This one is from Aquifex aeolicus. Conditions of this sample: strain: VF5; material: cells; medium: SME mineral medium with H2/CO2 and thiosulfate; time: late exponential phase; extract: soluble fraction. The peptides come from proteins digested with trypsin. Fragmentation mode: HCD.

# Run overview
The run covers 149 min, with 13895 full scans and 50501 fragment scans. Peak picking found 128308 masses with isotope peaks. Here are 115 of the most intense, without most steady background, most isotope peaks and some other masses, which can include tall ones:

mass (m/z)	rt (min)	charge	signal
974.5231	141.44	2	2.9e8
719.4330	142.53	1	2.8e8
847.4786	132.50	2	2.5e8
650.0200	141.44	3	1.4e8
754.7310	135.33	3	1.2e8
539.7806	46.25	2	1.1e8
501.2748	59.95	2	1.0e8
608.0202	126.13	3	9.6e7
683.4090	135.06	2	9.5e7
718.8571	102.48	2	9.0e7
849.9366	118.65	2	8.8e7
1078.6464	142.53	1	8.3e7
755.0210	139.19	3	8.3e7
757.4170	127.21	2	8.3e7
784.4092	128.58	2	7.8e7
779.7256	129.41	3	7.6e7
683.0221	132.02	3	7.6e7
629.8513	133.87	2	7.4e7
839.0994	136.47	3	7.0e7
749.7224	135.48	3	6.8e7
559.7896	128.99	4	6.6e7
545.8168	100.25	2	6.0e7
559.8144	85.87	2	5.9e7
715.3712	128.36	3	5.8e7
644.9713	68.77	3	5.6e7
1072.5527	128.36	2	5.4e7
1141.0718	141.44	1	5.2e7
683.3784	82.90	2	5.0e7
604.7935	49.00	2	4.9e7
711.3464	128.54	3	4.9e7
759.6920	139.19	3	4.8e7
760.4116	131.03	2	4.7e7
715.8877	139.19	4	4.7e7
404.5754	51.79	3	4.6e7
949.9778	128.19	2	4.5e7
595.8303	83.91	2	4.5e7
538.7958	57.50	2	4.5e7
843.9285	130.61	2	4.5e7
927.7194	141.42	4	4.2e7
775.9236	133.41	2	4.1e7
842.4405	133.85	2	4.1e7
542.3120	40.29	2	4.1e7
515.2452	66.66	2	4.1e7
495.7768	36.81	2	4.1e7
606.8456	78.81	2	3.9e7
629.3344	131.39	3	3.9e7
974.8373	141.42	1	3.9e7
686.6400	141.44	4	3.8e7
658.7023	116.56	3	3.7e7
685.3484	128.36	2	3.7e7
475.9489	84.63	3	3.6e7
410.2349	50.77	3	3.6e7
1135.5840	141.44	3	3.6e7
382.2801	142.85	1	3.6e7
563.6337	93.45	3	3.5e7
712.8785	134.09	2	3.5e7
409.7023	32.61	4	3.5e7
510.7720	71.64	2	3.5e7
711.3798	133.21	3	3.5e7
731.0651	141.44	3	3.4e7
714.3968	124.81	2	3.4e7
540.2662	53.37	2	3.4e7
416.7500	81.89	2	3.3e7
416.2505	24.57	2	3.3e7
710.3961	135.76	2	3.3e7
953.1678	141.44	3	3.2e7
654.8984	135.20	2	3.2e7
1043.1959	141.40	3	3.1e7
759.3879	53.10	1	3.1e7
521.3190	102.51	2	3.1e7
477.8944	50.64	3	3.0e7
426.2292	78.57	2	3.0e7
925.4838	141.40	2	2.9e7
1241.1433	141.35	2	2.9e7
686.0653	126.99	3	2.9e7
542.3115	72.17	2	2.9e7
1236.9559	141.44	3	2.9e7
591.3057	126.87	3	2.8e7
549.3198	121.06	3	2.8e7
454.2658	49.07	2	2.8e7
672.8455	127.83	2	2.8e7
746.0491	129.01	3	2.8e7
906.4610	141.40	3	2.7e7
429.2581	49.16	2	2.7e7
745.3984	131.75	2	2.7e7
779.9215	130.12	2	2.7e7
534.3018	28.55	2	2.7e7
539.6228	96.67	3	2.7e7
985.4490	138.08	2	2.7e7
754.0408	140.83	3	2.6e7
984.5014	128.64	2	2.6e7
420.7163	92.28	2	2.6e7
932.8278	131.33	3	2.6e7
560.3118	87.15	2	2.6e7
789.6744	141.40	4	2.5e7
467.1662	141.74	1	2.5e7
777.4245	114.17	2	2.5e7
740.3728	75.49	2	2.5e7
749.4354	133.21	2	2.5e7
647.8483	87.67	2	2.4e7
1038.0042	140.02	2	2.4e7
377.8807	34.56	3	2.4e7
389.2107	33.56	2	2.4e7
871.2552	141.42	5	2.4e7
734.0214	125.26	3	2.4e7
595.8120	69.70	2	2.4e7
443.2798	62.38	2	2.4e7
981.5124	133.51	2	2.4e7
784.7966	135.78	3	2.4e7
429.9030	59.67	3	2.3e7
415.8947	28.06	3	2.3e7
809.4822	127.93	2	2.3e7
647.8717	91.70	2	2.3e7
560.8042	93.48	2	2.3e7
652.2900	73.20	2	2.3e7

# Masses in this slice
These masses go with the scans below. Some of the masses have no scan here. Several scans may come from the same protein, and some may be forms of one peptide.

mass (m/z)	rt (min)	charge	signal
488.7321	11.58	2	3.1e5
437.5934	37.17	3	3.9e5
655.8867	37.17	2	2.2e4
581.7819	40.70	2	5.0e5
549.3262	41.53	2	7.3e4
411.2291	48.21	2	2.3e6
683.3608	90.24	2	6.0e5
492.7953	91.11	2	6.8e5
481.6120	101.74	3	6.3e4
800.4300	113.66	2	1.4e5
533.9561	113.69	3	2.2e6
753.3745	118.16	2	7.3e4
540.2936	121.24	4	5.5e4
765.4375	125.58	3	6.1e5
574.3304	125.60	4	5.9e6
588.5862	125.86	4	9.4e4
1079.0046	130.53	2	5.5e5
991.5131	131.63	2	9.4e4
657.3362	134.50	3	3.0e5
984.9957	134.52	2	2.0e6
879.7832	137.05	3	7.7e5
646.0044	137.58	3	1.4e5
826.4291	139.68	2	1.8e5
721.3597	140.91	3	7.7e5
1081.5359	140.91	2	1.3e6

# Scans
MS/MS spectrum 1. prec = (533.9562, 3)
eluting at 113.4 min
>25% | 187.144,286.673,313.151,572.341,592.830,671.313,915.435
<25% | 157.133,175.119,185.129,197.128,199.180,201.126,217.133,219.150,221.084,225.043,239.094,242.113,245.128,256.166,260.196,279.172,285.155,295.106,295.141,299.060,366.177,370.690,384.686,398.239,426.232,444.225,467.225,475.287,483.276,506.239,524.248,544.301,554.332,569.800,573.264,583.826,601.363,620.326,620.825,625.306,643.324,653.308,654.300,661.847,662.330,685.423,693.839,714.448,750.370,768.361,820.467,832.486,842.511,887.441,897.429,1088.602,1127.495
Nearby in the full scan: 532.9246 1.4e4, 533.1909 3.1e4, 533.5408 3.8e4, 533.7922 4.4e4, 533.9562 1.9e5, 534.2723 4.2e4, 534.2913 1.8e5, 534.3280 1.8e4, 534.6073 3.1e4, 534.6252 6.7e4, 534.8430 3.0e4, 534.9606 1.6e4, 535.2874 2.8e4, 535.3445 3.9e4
ID: EVHTGFPFIPGSAIK
Conf.: 0.99
Close rivals: none in contention
Assigned peaks: [(157.133, "internal AI-CO"), (185.129, "internal AI"), (201.126, "a2"), (217.133, "internal FP-CO"), (242.113, "internal PGS"), (245.128, "internal FP"), (260.196, "y2"), (286.673, "y6++"), (313.151, "internal PGSA"), (366.177, "b3"), (384.686, "b7++"), (426.232, "internal PGSAI"), (467.225, "b4"), (475.287, "y5"), (506.239, "b5-H2O"), (524.248, "b5"), (554.332, "y6-H2O"), (572.341, "y6"), (653.308, "b6-H2O"), (671.313, "b6"), (685.423, "y7"), (768.361, "b7"), (832.486, "y8"), (887.441, "a8"), (897.429, "b8-H2O"), (915.435, "b8")]

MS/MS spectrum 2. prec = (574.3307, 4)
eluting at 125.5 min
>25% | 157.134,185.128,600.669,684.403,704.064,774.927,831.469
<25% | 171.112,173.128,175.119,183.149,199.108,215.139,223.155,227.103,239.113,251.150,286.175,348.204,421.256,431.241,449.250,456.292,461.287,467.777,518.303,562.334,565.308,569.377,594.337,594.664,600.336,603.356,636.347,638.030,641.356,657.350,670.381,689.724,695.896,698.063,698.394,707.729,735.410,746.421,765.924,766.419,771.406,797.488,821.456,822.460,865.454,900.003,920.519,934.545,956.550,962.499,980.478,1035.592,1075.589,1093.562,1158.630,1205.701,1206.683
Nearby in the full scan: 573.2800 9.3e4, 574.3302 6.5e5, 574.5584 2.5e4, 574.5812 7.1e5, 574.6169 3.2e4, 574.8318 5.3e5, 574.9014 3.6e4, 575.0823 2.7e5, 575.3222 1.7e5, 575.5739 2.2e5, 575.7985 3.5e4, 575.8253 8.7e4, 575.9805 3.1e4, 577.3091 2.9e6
ID: AITPLHIGTGQGLTHIDLPIAR
Conf.: 0.99
Close rivals: none in contention
Assigned peaks: [(157.134, "a2"), (171.112, "internal IG"), (175.119, "y1"), (185.128, "b2"), (199.108, "internal TP"), (215.139, "internal IT"), (223.155, "internal LH-CO"), (239.113, "internal TH"), (251.150, "internal LH"), (286.175, "b3"), (348.204, "internal PLH"), (421.256, "internal LHIG"), (449.250, "internal TPLH"), (456.292, "y4"), (461.287, "internal PLHI"), (467.777, "y8++"), (518.303, "y9++"), (565.308, "b12-NH3++"), (569.377, "y5"), (600.336, "y17+++"), (600.669, "y17+++ M+1"), (603.356, "y11++"), (638.030, "y18+++"), (670.381, "y19+++"), (684.403, "y6"), (695.896, "y13++"), (704.064, "y20+++"), (746.421, "y14++"), (765.924, "y15-H2O++"), (766.419, "y15-NH3++"), (774.927, "y15++"), (797.488, "y7"), (822.460, "y16-H2O++"), (831.469, "y16++"), (900.003, "y17++"), (934.545, "y8"), (956.550, "y18++"), (1035.592, "y9"), (1205.701, "y11")]

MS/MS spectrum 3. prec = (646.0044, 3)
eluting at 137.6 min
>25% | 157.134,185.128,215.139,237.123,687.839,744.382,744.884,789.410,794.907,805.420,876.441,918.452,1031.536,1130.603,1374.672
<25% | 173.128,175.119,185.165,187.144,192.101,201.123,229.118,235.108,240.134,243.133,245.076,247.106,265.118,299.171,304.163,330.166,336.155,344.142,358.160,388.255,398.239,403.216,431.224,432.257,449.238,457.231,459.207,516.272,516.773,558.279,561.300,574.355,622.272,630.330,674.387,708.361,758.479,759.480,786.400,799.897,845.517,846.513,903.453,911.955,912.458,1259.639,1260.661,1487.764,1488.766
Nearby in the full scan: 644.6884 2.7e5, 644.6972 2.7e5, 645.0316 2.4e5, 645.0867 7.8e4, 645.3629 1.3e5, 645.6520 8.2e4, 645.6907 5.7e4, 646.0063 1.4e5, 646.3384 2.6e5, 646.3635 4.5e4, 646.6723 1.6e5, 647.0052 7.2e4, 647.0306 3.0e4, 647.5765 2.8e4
ID: LAYTLDEVIEDIEKER
Conf.: 0.99
Close rivals: none in contention
Assigned peaks: [(157.134, "a2"), (175.119, "y1"), (185.128, "b2"), (187.144, "internal TL-CO"), (201.123, "internal LD-CO"), (215.139, "internal TL"), (229.118, "internal LD"), (235.108, "internal AY"), (237.123, "internal YT-CO"), (243.133, "internal IE"), (245.076, "internal DE"), (247.106, "internal YT-H2O"), (265.118, "internal YT"), (304.163, "y2"), (330.166, "internal TLD"), (336.155, "internal AYT"), (344.142, "internal DEV"), (358.160, "internal LDE"), (431.224, "b4-H2O"), (432.257, "y3"), (449.238, "b4"), (457.231, "internal LDEV"), (459.207, "internal TLDE"), (516.272, "y8++"), (516.773, "y8++ M+1"), (561.300, "y4"), (630.330, "y10++"), (674.387, "y5"), (687.839, "y11++"), (744.382, "y12++"), (744.884, "y12++ M+1"), (786.400, "y13-NH3++"), (789.410, "y6"), (794.907, "y13++"), (876.441, "y14++"), (903.453, "y15-NH3++"), (911.955, "y15++"), (912.458, "y15++ M+1"), (918.452, "y7"), (1031.536, "y8"), (1130.603, "y9"), (1259.639, "y10"), (1374.672, "y11"), (1487.764, "y12"), (1488.766, "y12 M+1")]

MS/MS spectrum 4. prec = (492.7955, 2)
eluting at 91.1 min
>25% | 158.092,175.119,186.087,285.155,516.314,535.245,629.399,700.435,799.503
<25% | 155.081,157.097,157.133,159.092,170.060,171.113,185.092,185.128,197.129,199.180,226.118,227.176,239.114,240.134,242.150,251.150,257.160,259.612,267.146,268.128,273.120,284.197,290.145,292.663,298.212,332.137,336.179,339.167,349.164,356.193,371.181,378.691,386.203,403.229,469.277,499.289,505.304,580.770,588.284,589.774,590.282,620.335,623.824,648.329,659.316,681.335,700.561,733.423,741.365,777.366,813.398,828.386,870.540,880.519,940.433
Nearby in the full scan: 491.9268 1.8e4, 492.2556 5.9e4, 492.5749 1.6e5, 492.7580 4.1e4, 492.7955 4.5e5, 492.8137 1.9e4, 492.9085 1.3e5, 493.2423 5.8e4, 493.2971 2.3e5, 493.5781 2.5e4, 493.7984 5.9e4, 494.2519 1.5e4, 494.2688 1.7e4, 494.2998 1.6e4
ID: NAVAIILDR
Conf.: 0.99
Close rivals: none in contention
Assigned peaks: [(157.133, "internal AI-CO"), (158.092, "a2"), (171.113, "internal AV"), (175.119, "y1"), (185.128, "internal AI"), (186.087, "b2"), (199.180, "internal II-CO"), (227.176, "internal II"), (242.150, "internal AVA"), (257.160, "a3"), (267.146, "b3-H2O"), (268.128, "b3-NH3"), (273.120, "y2-NH3"), (284.197, "internal VAI"), (285.155, "b3"), (290.145, "y2"), (298.212, "internal AII"), (339.167, "b4-NH3"), (356.193, "b4"), (386.203, "y3-NH3"), (403.229, "y3"), (469.277, "b5"), (499.289, "y4-NH3"), (516.314, "y4"), (629.399, "y5"), (700.435, "y6"), (799.503, "y7"), (870.540, "y8")]

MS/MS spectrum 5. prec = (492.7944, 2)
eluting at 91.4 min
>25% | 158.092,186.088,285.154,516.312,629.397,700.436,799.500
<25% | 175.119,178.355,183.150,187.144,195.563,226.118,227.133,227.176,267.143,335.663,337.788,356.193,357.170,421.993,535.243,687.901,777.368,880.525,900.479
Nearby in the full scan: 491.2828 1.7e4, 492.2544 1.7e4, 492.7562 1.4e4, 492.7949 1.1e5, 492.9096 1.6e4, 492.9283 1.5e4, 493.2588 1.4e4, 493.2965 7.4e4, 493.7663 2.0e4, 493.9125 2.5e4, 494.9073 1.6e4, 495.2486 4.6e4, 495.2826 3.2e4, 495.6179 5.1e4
Same precursor as scan 4 and at about the same time. Recurring here: scan 4's b2, b3, b4, y1, y4, y5, y6 and y7.
ID: NAVAIILDR
Conf.: 0.99
Close rivals: none in contention
Assigned peaks: [(158.092, "a2"), (175.119, "y1"), (186.088, "b2"), (227.176, "internal II"), (267.143, "b3-H2O"), (285.154, "b3"), (356.193, "b4"), (516.312, "y4"), (629.397, "y5"), (700.436, "y6"), (799.500, "y7")]

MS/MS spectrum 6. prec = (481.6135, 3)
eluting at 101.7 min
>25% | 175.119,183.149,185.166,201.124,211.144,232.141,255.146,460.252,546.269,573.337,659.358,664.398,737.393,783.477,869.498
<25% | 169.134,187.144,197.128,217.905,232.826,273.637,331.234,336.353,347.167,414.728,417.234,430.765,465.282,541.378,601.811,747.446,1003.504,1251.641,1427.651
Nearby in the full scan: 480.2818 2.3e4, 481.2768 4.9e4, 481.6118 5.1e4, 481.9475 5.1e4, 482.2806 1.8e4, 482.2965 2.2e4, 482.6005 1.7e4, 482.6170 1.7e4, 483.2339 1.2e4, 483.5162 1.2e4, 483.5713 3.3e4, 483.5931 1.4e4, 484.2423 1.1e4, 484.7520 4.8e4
ID: no reliable match

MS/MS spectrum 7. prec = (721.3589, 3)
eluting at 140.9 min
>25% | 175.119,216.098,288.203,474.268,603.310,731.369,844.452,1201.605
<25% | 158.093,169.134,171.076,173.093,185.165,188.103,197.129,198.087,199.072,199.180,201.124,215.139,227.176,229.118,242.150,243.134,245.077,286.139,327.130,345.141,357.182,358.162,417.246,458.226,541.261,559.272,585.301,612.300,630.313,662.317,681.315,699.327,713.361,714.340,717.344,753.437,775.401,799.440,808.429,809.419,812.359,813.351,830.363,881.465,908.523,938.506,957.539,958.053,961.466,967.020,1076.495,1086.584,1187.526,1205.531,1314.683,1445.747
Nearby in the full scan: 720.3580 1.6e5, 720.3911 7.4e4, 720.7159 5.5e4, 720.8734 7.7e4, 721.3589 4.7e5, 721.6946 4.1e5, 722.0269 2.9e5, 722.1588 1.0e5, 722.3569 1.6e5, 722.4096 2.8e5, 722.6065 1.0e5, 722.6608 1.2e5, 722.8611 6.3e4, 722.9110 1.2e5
ID: NTELTASMIDEILQEGEIR
Conf.: 0.99
Close rivals: none in contention
Assigned peaks: [(158.093, "y1-NH3"), (173.093, "internal TA"), (175.119, "y1"), (188.103, "a2"), (197.129, "internal LT-H2O"), (198.087, "b2-H2O"), (199.072, "b2-NH3"), (199.180, "internal IL-CO"), (201.124, "internal ID-CO"), (215.139, "internal LT"), (216.098, "b2"), (227.176, "internal IL"), (229.118, "internal ID"), (242.150, "internal LQ"), (243.134, "internal EL"), (245.077, "internal DE"), (288.203, "y2"), (327.130, "b3-H2O"), (345.141, "b3"), (357.182, "y6-H2O++"), (358.162, "internal IDE"), (417.246, "y3"), (458.226, "b4"), (474.268, "y4"), (541.261, "b5-H2O"), (559.272, "b5"), (585.301, "y5-H2O"), (603.310, "y5"), (612.300, "b6-H2O"), (630.313, "b6"), (699.327, "b7-H2O"), (713.361, "y6-H2O"), (714.340, "y6-NH3"), (717.344, "b7"), (731.369, "y6"), (844.452, "y7"), (957.539, "y8"), (961.466, "b9"), (1076.495, "b10"), (1086.584, "y9"), (1187.526, "b11-H2O"), (1201.605, "y10"), (1205.531, "b11"), (1314.683, "y11")]

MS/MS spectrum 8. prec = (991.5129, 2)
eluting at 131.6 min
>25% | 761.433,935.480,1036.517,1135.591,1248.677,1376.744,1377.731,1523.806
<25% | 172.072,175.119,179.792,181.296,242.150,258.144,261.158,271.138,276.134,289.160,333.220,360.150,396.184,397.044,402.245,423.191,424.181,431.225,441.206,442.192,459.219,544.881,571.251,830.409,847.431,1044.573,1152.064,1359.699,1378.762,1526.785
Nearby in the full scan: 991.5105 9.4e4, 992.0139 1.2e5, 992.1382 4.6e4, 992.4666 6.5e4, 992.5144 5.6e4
ID: STNGVFQLVTC(+71.04)PYVINR
Conf.: 0.90
Close rivals: none in contention
Assigned peaks: [(172.072, "internal NG"), (175.119, "y1"), (242.150, "internal QL"), (271.138, "internal NGV"), (276.134, "internal FQ"), (289.160, "y2"), (360.150, "b4"), (402.245, "y3"), (431.225, "a5"), (441.206, "b5-H2O"), (442.192, "b5-NH3"), (459.219, "b5"), (761.433, "y6"), (830.409, "b8-NH3"), (847.431, "b8"), (935.480, "y7"), (1036.517, "y8"), (1135.591, "y9"), (1248.677, "y10"), (1359.699, "y11-NH3"), (1376.744, "y11"), (1523.806, "y12")]

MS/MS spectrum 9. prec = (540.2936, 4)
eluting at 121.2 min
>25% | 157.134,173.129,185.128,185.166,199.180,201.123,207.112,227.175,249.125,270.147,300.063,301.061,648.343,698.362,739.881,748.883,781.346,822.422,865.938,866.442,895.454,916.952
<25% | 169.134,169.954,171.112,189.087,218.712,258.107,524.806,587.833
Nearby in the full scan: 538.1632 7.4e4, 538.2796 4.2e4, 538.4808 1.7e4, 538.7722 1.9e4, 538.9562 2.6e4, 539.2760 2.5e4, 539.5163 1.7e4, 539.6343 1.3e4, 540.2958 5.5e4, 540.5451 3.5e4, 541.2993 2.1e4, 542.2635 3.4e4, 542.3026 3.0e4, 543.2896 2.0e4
ID: IIVTSFTTMDLHDIARPAR as its M+1 isotope
Conf.: 0.90
Close rivals: none in contention
Assigned peaks: [(199.180, "a2"), (227.175, "b2"), (524.806, "y9++"), (698.362, "y12++"), (739.881, "y13-H2O++"), (748.883, "y13++"), (822.422, "y14++"), (865.938, "y15++"), (866.442, "y15++ M+1")]

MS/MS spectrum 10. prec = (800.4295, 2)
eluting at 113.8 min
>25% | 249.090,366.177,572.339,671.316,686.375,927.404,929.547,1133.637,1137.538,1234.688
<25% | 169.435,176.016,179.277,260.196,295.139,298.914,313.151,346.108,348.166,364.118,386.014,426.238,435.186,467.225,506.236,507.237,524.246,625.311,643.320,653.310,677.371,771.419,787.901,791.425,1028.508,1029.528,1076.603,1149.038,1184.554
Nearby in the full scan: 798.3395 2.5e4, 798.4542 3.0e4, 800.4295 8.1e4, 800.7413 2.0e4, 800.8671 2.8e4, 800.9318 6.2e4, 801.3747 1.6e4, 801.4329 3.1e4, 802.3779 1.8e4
The same neutral mass as scan 1, in a different charge state and at about the same time. The peaks in common include that scan's b3, b4, b5, b6, y2 and y6.
ID: EVHTGFPFIPGSAIK
Conf.: 0.99
Close rivals: none in contention
Assigned peaks: [(260.196, "y2"), (313.151, "internal PGSA"), (348.166, "b3-H2O"), (366.177, "b3"), (426.238, "internal PGSAI"), (467.225, "b4"), (506.236, "b5-H2O"), (524.246, "b5"), (572.339, "y6"), (643.320, "a6"), (653.310, "b6-H2O"), (671.316, "b6"), (677.371, "y13-H2O++"), (686.375, "y13++"), (791.425, "p-H2O++"), (929.547, "y9"), (1076.603, "y10"), (1133.637, "y11"), (1234.688, "y12")]

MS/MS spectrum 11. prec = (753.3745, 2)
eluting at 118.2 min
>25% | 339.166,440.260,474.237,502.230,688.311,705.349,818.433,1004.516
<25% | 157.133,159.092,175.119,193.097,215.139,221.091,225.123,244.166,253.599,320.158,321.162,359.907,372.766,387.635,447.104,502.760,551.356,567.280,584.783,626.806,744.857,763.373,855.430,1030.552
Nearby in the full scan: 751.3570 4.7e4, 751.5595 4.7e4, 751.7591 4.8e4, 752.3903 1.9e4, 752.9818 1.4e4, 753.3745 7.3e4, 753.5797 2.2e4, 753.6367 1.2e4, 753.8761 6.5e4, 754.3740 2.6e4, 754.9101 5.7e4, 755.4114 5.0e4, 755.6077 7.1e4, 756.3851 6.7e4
ID: (-17.03)-QINYWLSEEGRK
Conf.: 0.90
Close rivals: none in contention
Assigned peaks: [(159.092, "immonium W"), (225.123, "b2"), (339.166, "b3"), (474.237, "a4"), (502.230, "b4"), (502.760, "y8++"), (688.311, "b5"), (705.349, "y6"), (744.857, "p-NH3++"), (818.433, "y7"), (1004.516, "y8")]

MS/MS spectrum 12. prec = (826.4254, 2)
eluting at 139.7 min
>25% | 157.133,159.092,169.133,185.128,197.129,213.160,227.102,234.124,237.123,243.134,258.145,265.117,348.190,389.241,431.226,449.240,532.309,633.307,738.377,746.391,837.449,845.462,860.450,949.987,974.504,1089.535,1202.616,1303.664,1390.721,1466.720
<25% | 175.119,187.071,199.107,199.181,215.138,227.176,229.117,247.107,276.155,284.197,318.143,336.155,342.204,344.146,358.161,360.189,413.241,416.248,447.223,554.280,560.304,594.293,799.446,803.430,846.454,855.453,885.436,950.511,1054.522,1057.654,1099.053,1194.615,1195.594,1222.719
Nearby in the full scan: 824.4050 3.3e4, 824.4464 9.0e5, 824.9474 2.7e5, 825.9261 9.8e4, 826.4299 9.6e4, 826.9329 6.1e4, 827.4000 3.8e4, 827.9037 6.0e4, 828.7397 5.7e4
ID: LAYTLDEVIEDIEK as its M+1 isotope
Conf.: 0.99
Close rivals: none in contention
Assigned peaks: [(157.133, "a2"), (185.128, "b2"), (197.129, "internal TL-H2O"), (213.160, "internal VI"), (215.138, "internal TL"), (229.117, "internal LD"), (237.123, "internal YT-CO"), (243.134, "internal IE"), (247.107, "internal YT-H2O"), (258.145, "y2-H2O"), (265.117, "internal YT"), (276.155, "y2"), (318.143, "internal AYT-H2O"), (336.155, "internal AYT"), (342.204, "internal EVI"), (344.146, "internal DEV"), (348.190, "b3"), (358.161, "internal LDE"), (389.241, "y3"), (431.226, "b4-H2O"), (449.240, "b4"), (633.307, "y5"), (746.391, "y6"), (845.462, "y7"), (974.504, "y8"), (1089.535, "y9"), (1202.616, "y10"), (1303.664, "y11"), (1466.720, "y12")]

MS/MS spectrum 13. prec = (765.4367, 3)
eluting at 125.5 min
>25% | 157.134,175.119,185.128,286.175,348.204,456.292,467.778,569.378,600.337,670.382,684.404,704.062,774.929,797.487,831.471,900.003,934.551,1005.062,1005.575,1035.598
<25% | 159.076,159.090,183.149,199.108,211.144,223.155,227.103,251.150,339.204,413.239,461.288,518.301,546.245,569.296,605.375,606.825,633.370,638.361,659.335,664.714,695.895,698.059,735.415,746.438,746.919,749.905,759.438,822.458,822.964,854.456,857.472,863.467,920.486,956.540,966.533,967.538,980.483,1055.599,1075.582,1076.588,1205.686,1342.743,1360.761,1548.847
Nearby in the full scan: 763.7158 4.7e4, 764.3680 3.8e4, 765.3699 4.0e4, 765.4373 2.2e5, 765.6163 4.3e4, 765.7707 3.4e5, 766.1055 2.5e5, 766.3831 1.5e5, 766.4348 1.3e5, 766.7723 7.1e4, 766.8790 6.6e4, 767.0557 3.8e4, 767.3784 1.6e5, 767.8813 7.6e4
The same neutral mass as scan 2, at another charge and at about the same time. The peaks in common include that scan's y9++, y13++, y15++, y16++, y17++, y18++, y19+++ and y20+++.
ID: AITPLHIGTGQGLTHIDLPIAR
Conf.: 0.99
Close rivals: none in contention
Assigned peaks: [(157.134, "a2"), (159.076, "internal GT"), (175.119, "y1"), (183.149, "internal PL-CO"), (185.128, "b2"), (199.108, "internal TP"), (211.144, "internal PL"), (223.155, "internal LH-CO"), (251.150, "internal LH"), (286.175, "b3"), (348.204, "internal PLH"), (456.292, "y4"), (461.288, "internal PLHI"), (467.778, "y8++"), (518.301, "y9++"), (569.378, "y5"), (605.375, "a6"), (633.370, "b6"), (670.382, "y19+++"), (684.404, "y6"), (695.895, "y13++"), (704.062, "y20+++"), (759.438, "p-H2O+++"), (774.929, "y15++"), (797.487, "y7"), (822.458, "y16-H2O++"), (822.964, "y16-NH3++"), (831.471, "y16++"), (854.456, "b17-H2O++"), (863.467, "b17++"), (900.003, "y17++"), (934.551, "y8"), (956.540, "y18++"), (1005.062, "y19++"), (1035.598, "y9"), (1055.599, "y20++"), (1342.743, "b14-H2O"), (1360.761, "b14"), (1548.847, "y15")]

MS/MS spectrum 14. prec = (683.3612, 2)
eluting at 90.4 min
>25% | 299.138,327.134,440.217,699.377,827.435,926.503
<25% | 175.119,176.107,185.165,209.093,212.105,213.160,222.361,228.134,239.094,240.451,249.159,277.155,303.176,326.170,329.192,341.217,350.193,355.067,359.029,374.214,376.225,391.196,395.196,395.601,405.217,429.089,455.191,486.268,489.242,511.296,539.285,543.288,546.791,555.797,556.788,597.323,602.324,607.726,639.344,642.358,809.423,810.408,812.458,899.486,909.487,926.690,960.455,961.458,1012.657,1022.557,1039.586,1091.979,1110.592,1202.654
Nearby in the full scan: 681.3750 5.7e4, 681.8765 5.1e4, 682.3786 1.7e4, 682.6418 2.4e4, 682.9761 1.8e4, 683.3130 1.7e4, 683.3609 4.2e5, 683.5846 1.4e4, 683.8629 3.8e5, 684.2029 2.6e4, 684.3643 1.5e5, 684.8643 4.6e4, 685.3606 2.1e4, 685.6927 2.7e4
ID: YYIVQPIDAQR
Conf.: 0.99
Close rivals: none in contention
Assigned peaks: [(175.119, "y1"), (185.165, "internal IV-CO"), (213.160, "internal IV"), (228.134, "internal VQ"), (249.159, "internal YI-CO"), (277.155, "internal YI"), (299.138, "a2"), (303.176, "y2"), (326.170, "internal PID"), (327.134, "b2"), (341.217, "internal IVQ"), (350.193, "y6++"), (374.214, "y3"), (376.225, "internal YIV"), (405.217, "y7-H2O++"), (440.217, "b3"), (489.242, "y4"), (511.296, "y9-H2O++"), (539.285, "b4"), (602.324, "y5"), (699.377, "y6"), (809.423, "y7-H2O"), (810.408, "y7-NH3"), (827.435, "y7"), (926.503, "y8"), (1022.557, "y9-NH3"), (1039.586, "y9"), (1202.654, "y10")]

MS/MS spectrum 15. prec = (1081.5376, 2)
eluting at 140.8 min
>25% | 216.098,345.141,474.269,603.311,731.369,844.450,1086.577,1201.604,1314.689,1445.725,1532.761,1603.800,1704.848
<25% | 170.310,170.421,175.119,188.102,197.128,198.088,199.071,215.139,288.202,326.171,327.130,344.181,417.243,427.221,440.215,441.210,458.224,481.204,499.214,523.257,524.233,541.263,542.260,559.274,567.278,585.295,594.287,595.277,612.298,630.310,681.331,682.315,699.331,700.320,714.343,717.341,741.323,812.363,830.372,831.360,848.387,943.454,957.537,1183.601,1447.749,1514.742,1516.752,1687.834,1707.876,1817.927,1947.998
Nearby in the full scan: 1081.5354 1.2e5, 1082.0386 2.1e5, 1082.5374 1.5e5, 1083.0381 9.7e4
The same neutral mass as scan 7, in a different charge state and at about the same time. The peaks in common include that scan's y4, y5, y6, y7, y8, y9, y10 and y11.
ID: NTELTASMIDEILQEGEIR
Conf.: 0.99
Close rivals: none in contention
Assigned peaks: [(175.119, "y1"), (188.102, "a2"), (197.128, "internal LT-H2O"), (198.088, "b2-H2O"), (199.071, "b2-NH3"), (215.139, "internal LT"), (216.098, "b2"), (288.202, "y2"), (326.171, "internal TEL-H2O"), (327.130, "b3-H2O"), (344.181, "internal TEL"), (345.141, "b3"), (417.243, "y3"), (440.215, "b4-H2O"), (458.224, "b4"), (474.269, "y4"), (541.263, "b5-H2O"), (559.274, "b5"), (585.295, "y5-H2O"), (603.311, "y5"), (612.298, "b6-H2O"), (630.310, "b6"), (699.331, "b7-H2O"), (700.320, "b7-NH3"), (714.343, "y6-NH3"), (717.341, "b7"), (731.369, "y6"), (830.372, "b8-H2O"), (831.360, "b8-NH3"), (844.450, "y7"), (848.387, "b8"), (943.454, "b9-H2O"), (957.537, "y8"), (1086.577, "y9"), (1183.601, "y10-H2O"), (1201.604, "y10"), (1314.689, "y11"), (1445.725, "y12"), (1514.742, "y13-H2O"), (1532.761, "y13"), (1603.800, "y14"), (1687.834, "y15-NH3"), (1704.848, "y15"), (1817.927, "y16")]

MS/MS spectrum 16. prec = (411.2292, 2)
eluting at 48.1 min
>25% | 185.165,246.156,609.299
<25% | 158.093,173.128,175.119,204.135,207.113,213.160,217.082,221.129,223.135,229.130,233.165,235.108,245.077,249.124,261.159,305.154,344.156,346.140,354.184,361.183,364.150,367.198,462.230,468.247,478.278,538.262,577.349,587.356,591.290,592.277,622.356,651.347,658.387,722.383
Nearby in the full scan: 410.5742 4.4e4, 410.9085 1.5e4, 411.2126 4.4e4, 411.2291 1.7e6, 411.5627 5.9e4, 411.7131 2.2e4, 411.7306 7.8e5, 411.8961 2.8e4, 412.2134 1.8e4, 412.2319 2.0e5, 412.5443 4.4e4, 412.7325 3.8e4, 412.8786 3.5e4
ID: VIFTDAR
Conf.: 0.99
Close rivals: none in contention
Assigned peaks: [(158.093, "y1-NH3"), (175.119, "y1"), (185.165, "a2"), (213.160, "b2"), (217.082, "internal TD"), (221.129, "internal FT-CO"), (229.130, "y2-NH3"), (233.165, "internal IF-CO"), (246.156, "y2"), (249.124, "internal FT"), (261.159, "internal IF"), (305.154, "y5++"), (344.156, "y3-NH3"), (346.140, "internal FTD-H2O"), (361.183, "y3"), (364.150, "internal FTD"), (462.230, "y4"), (591.290, "y5-H2O"), (592.277, "y5-NH3"), (609.299, "y5"), (722.383, "y6")]

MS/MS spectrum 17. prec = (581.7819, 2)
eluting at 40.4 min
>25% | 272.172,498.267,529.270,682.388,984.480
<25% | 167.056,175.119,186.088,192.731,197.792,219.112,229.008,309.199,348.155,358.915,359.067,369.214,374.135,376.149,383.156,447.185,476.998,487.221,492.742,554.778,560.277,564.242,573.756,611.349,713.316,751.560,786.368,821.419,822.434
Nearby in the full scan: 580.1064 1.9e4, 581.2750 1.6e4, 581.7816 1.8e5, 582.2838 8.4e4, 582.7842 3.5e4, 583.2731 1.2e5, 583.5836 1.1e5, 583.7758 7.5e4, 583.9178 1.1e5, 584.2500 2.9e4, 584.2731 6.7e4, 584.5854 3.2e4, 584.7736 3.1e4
ID: not identified

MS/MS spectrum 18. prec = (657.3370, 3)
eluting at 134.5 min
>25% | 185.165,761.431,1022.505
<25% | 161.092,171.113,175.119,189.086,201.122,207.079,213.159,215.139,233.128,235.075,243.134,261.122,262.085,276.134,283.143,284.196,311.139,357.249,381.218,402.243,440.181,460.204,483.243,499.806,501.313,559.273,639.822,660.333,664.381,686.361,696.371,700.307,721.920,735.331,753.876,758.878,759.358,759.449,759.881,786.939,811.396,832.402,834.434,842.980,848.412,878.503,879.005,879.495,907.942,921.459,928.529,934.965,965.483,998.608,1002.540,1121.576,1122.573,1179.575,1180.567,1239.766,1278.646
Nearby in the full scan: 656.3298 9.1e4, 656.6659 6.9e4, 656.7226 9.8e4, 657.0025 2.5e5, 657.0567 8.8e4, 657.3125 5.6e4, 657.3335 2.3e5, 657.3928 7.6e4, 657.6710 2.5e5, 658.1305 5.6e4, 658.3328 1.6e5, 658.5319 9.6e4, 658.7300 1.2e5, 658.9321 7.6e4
ID: STN(+0.98)GVFQLVTC(+57.02)PYVINR as its M+1 isotope
Conf.: 0.90
Close rivals: none in contention
Assigned peaks: [(161.092, "a2"), (175.119, "y1"), (185.165, "internal LV-CO"), (189.086, "b2"), (201.122, "internal VT"), (213.159, "internal LV"), (233.128, "internal PY-CO"), (261.122, "internal PY"), (262.085, "internal TC(+57.02)"), (276.134, "internal FQ"), (381.218, "y6++"), (402.243, "y3"), (460.204, "b5"), (501.313, "y4"), (664.381, "y5"), (735.331, "b7"), (761.431, "y6"), (848.412, "b8"), (921.459, "y7"), (1022.505, "y8"), (1121.576, "y9"), (1122.573, "y9 M+1")]

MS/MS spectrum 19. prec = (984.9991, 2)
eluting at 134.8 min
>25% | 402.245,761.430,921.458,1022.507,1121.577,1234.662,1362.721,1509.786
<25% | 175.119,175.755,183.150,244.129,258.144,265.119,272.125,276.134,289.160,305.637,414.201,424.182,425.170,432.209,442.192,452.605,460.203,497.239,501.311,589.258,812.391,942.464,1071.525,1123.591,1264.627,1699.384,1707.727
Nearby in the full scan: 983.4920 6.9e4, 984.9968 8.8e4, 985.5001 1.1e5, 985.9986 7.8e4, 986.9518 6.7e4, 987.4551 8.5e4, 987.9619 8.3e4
Relative to scan 8, the neutral mass is about 13.03 Da lighter. The peaks in common include scan 8's y1, y2, y3 and y6.
ID: STN(+0.98)GVFQLVTC(+57.02)PYVINR
Conf.: 0.90
Close rivals: none in contention
Assigned peaks: [(175.119, "y1"), (272.125, "internal N(+0.98)GV"), (276.134, "internal FQ"), (289.160, "y2"), (402.245, "y3"), (432.209, "a5"), (442.192, "b5-H2O"), (460.203, "b5"), (501.311, "y4"), (589.258, "b6-H2O"), (761.430, "y6"), (921.458, "y7"), (1022.507, "y8"), (1121.577, "y9"), (1234.662, "y10"), (1362.721, "y11"), (1509.786, "y12")]

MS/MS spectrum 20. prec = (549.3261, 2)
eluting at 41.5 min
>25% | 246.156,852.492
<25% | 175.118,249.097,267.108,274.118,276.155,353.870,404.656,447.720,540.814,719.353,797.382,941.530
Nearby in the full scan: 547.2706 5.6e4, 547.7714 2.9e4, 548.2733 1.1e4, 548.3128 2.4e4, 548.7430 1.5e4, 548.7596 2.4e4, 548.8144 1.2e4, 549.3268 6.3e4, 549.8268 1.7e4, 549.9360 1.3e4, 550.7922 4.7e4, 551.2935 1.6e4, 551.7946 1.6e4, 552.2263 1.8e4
ID: RPLLVGTDAR
Conf.: 0.90
Close rivals: none in contention
Assigned peaks: [(175.118, "y1"), (246.156, "y2"), (540.814, "p-NH3++"), (852.492, "b8"), (941.530, "y9")]

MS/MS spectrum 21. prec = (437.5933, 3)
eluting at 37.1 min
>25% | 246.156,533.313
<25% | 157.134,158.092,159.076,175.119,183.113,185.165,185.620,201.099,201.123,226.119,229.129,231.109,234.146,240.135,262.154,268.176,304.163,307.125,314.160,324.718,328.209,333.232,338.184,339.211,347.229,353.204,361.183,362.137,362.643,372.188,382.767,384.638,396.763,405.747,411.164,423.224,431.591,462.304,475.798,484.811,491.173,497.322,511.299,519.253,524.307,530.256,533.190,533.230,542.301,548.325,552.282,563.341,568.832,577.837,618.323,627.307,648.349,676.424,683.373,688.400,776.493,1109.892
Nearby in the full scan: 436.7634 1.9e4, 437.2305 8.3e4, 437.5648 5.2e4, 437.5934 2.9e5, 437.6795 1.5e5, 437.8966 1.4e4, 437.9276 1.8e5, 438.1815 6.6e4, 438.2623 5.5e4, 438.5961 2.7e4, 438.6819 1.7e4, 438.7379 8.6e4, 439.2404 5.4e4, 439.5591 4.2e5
ID: GRRPLLVGTDAR
Conf.: 0.99
Close rivals: none in contention
Assigned peaks: [(158.092, "y1-NH3"), (159.076, "internal GT"), (175.119, "y1"), (185.620, "b3++"), (229.129, "y2-NH3"), (234.146, "b4++"), (246.156, "y2"), (347.229, "b6++"), (353.204, "b3-NH3"), (361.183, "y3"), (396.763, "b7++"), (431.591, "p-H2O+++"), (475.798, "b9++"), (519.253, "y5"), (524.307, "b10-H2O++"), (533.313, "b10++"), (563.341, "b5-NH3"), (568.832, "b11++"), (618.323, "y6"), (676.424, "b6-NH3")]
Apparently also in the isolation window: NKEPTLPPEER (3+, m/z 437.23): y2 304.163, b3 372.188, y4 530.256, y5 627.307, b6 683.373

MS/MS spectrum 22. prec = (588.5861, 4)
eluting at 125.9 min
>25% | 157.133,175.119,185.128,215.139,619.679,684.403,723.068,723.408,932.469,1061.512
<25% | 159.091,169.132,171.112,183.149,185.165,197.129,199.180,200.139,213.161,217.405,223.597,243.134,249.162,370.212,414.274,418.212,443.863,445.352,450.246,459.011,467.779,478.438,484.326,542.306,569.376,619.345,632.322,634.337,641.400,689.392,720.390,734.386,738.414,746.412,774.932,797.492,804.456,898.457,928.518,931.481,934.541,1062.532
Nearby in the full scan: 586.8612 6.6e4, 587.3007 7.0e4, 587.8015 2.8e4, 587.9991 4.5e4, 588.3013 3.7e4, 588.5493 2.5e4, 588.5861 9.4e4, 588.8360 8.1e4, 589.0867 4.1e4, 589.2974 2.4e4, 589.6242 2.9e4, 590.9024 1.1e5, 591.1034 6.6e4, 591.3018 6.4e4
ID: AITPLH(+57.02)IGTGQGLTHIDLPIAR
Conf.: 0.35
Close rivals: none in contention
Assigned peaks: [(157.133, "a2"), (175.119, "y1"), (185.128, "b2"), (467.779, "y8++"), (569.376, "y5"), (619.345, "y17+++"), (619.679, "y17+++ M+1"), (684.403, "y6"), (689.392, "y19+++"), (723.068, "y20+++"), (723.408, "y20+++ M+1"), (746.412, "y14++"), (774.932, "y15++"), (797.492, "y7"), (928.518, "y17++"), (934.541, "y8")]

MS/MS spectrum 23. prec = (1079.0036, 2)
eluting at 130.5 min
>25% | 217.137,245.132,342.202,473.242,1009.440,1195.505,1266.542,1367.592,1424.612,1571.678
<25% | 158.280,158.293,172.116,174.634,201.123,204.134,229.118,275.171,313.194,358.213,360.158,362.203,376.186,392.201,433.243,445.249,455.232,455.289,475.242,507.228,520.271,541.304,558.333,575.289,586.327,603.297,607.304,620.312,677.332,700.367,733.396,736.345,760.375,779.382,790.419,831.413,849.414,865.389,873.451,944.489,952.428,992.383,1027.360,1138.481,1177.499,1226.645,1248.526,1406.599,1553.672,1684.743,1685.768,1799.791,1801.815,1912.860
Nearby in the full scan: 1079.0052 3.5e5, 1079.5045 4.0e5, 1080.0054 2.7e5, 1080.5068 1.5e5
ID: MLIDIFGTAGEGSEESSASAGK
Conf.: 0.99
Close rivals: none in contention
Assigned peaks: [(201.123, "internal ID-CO"), (204.134, "y2"), (217.137, "a2"), (229.118, "internal ID"), (245.132, "b2"), (275.171, "y3"), (342.202, "internal LID"), (358.213, "b3"), (362.203, "y4"), (376.186, "internal DIF"), (433.243, "y5"), (445.249, "a4"), (455.232, "b4-H2O"), (455.289, "internal LIDI"), (473.242, "b4"), (520.271, "y6"), (558.333, "a5"), (586.327, "b5"), (607.304, "y7"), (733.396, "b6"), (736.345, "y8"), (790.419, "b7"), (865.389, "y9"), (873.451, "b8-H2O"), (944.489, "b9-H2O"), (952.428, "y10"), (1009.440, "y11"), (1138.481, "y12"), (1177.499, "y13-H2O"), (1195.505, "y13"), (1248.526, "y14-H2O"), (1266.542, "y14"), (1367.592, "y15"), (1406.599, "y16-H2O"), (1424.612, "y16"), (1553.672, "y17-H2O"), (1571.678, "y17"), (1799.791, "y19"), (1912.860, "y20")]

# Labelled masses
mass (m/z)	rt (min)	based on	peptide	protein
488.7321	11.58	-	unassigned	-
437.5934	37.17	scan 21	GRRPLLVGTDAR	aq_054
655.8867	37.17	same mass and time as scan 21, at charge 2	GRRPLLVGTDAR	aq_054
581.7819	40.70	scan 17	unassigned	-
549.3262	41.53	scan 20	RPLLVGTDAR	aq_054
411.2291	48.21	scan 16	VIFTDAR	CRISPR type III-associated protein domain-containing protein (O66706)
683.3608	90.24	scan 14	YYIVQPIDAQR	aq_054
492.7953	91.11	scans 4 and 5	NAVAIILDR	aq_054
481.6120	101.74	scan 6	unassigned	-
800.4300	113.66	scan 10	EVHTGFPFIPGSAIK	CRISPR type III-associated protein domain-containing protein (O66706)
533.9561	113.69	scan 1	EVHTGFPFIPGSAIK	CRISPR type III-associated protein domain-containing protein (O66706)
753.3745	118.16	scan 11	(-17.03)-QINYWLSEEGRK	aq_054
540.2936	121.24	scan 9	IIVTSFTTMDLHDIARPAR as its M+1 isotope	aq_054
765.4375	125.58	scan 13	AITPLHIGTGQGLTHIDLPIAR	CRISPR type III-associated protein domain-containing protein (O66706)
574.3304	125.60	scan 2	AITPLHIGTGQGLTHIDLPIAR	CRISPR type III-associated protein domain-containing protein (O66706)
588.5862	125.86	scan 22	AITPLH(+57.02)IGTGQGLTHIDLPIAR (only a guess)	CRISPR type III-associated protein domain-containing protein (O66706), if the peptide is right
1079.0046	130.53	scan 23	MLIDIFGTAGEGSEESSASAGK	CRISPR type III-associated protein domain-containing protein (O66706)
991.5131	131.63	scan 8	STNGVFQLVTC(+71.04)PYVINR	CRISPR type III-associated protein domain-containing protein (O66706)
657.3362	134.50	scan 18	STN(+0.98)GVFQLVTC(+57.02)PYVINR as its M+1 isotope	CRISPR type III-associated protein domain-containing protein (O66706)
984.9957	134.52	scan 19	STN(+0.98)GVFQLVTC(+57.02)PYVINR	CRISPR type III-associated protein domain-containing protein (O66706)
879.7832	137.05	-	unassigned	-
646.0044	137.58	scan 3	LAYTLDEVIEDIEKER	aq_054
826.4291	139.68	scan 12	LAYTLDEVIEDIEK as its M+1 isotope	aq_054
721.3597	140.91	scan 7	NTELTASMIDEILQEGEIR	CRISPR type III-associated protein domain-containing protein (O66706)
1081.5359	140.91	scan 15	NTELTASMIDEILQEGEIR	CRISPR type III-associated protein domain-containing protein (O66706)

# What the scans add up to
- Scans 1, 2, 7, 8, 10, 13, 15, 16, 18, 19 and 23: 6 peptides of CRISPR type III-associated protein domain-containing protein (aq_385, O66706). These scans cover residues 10-46, 60-78, 91-119 and 127-143 of its 295 residues. Scan 22 may belong here too.
- Scans 3, 4, 5, 9, 11, 12, 14, 20 and 21: 8 peptides of Uncharacterized protein aq_054 (aq_054, O66466). These scans cover residues 36-54, 61-71, 77-88, 102-129 and 189-197 of its 205 residues.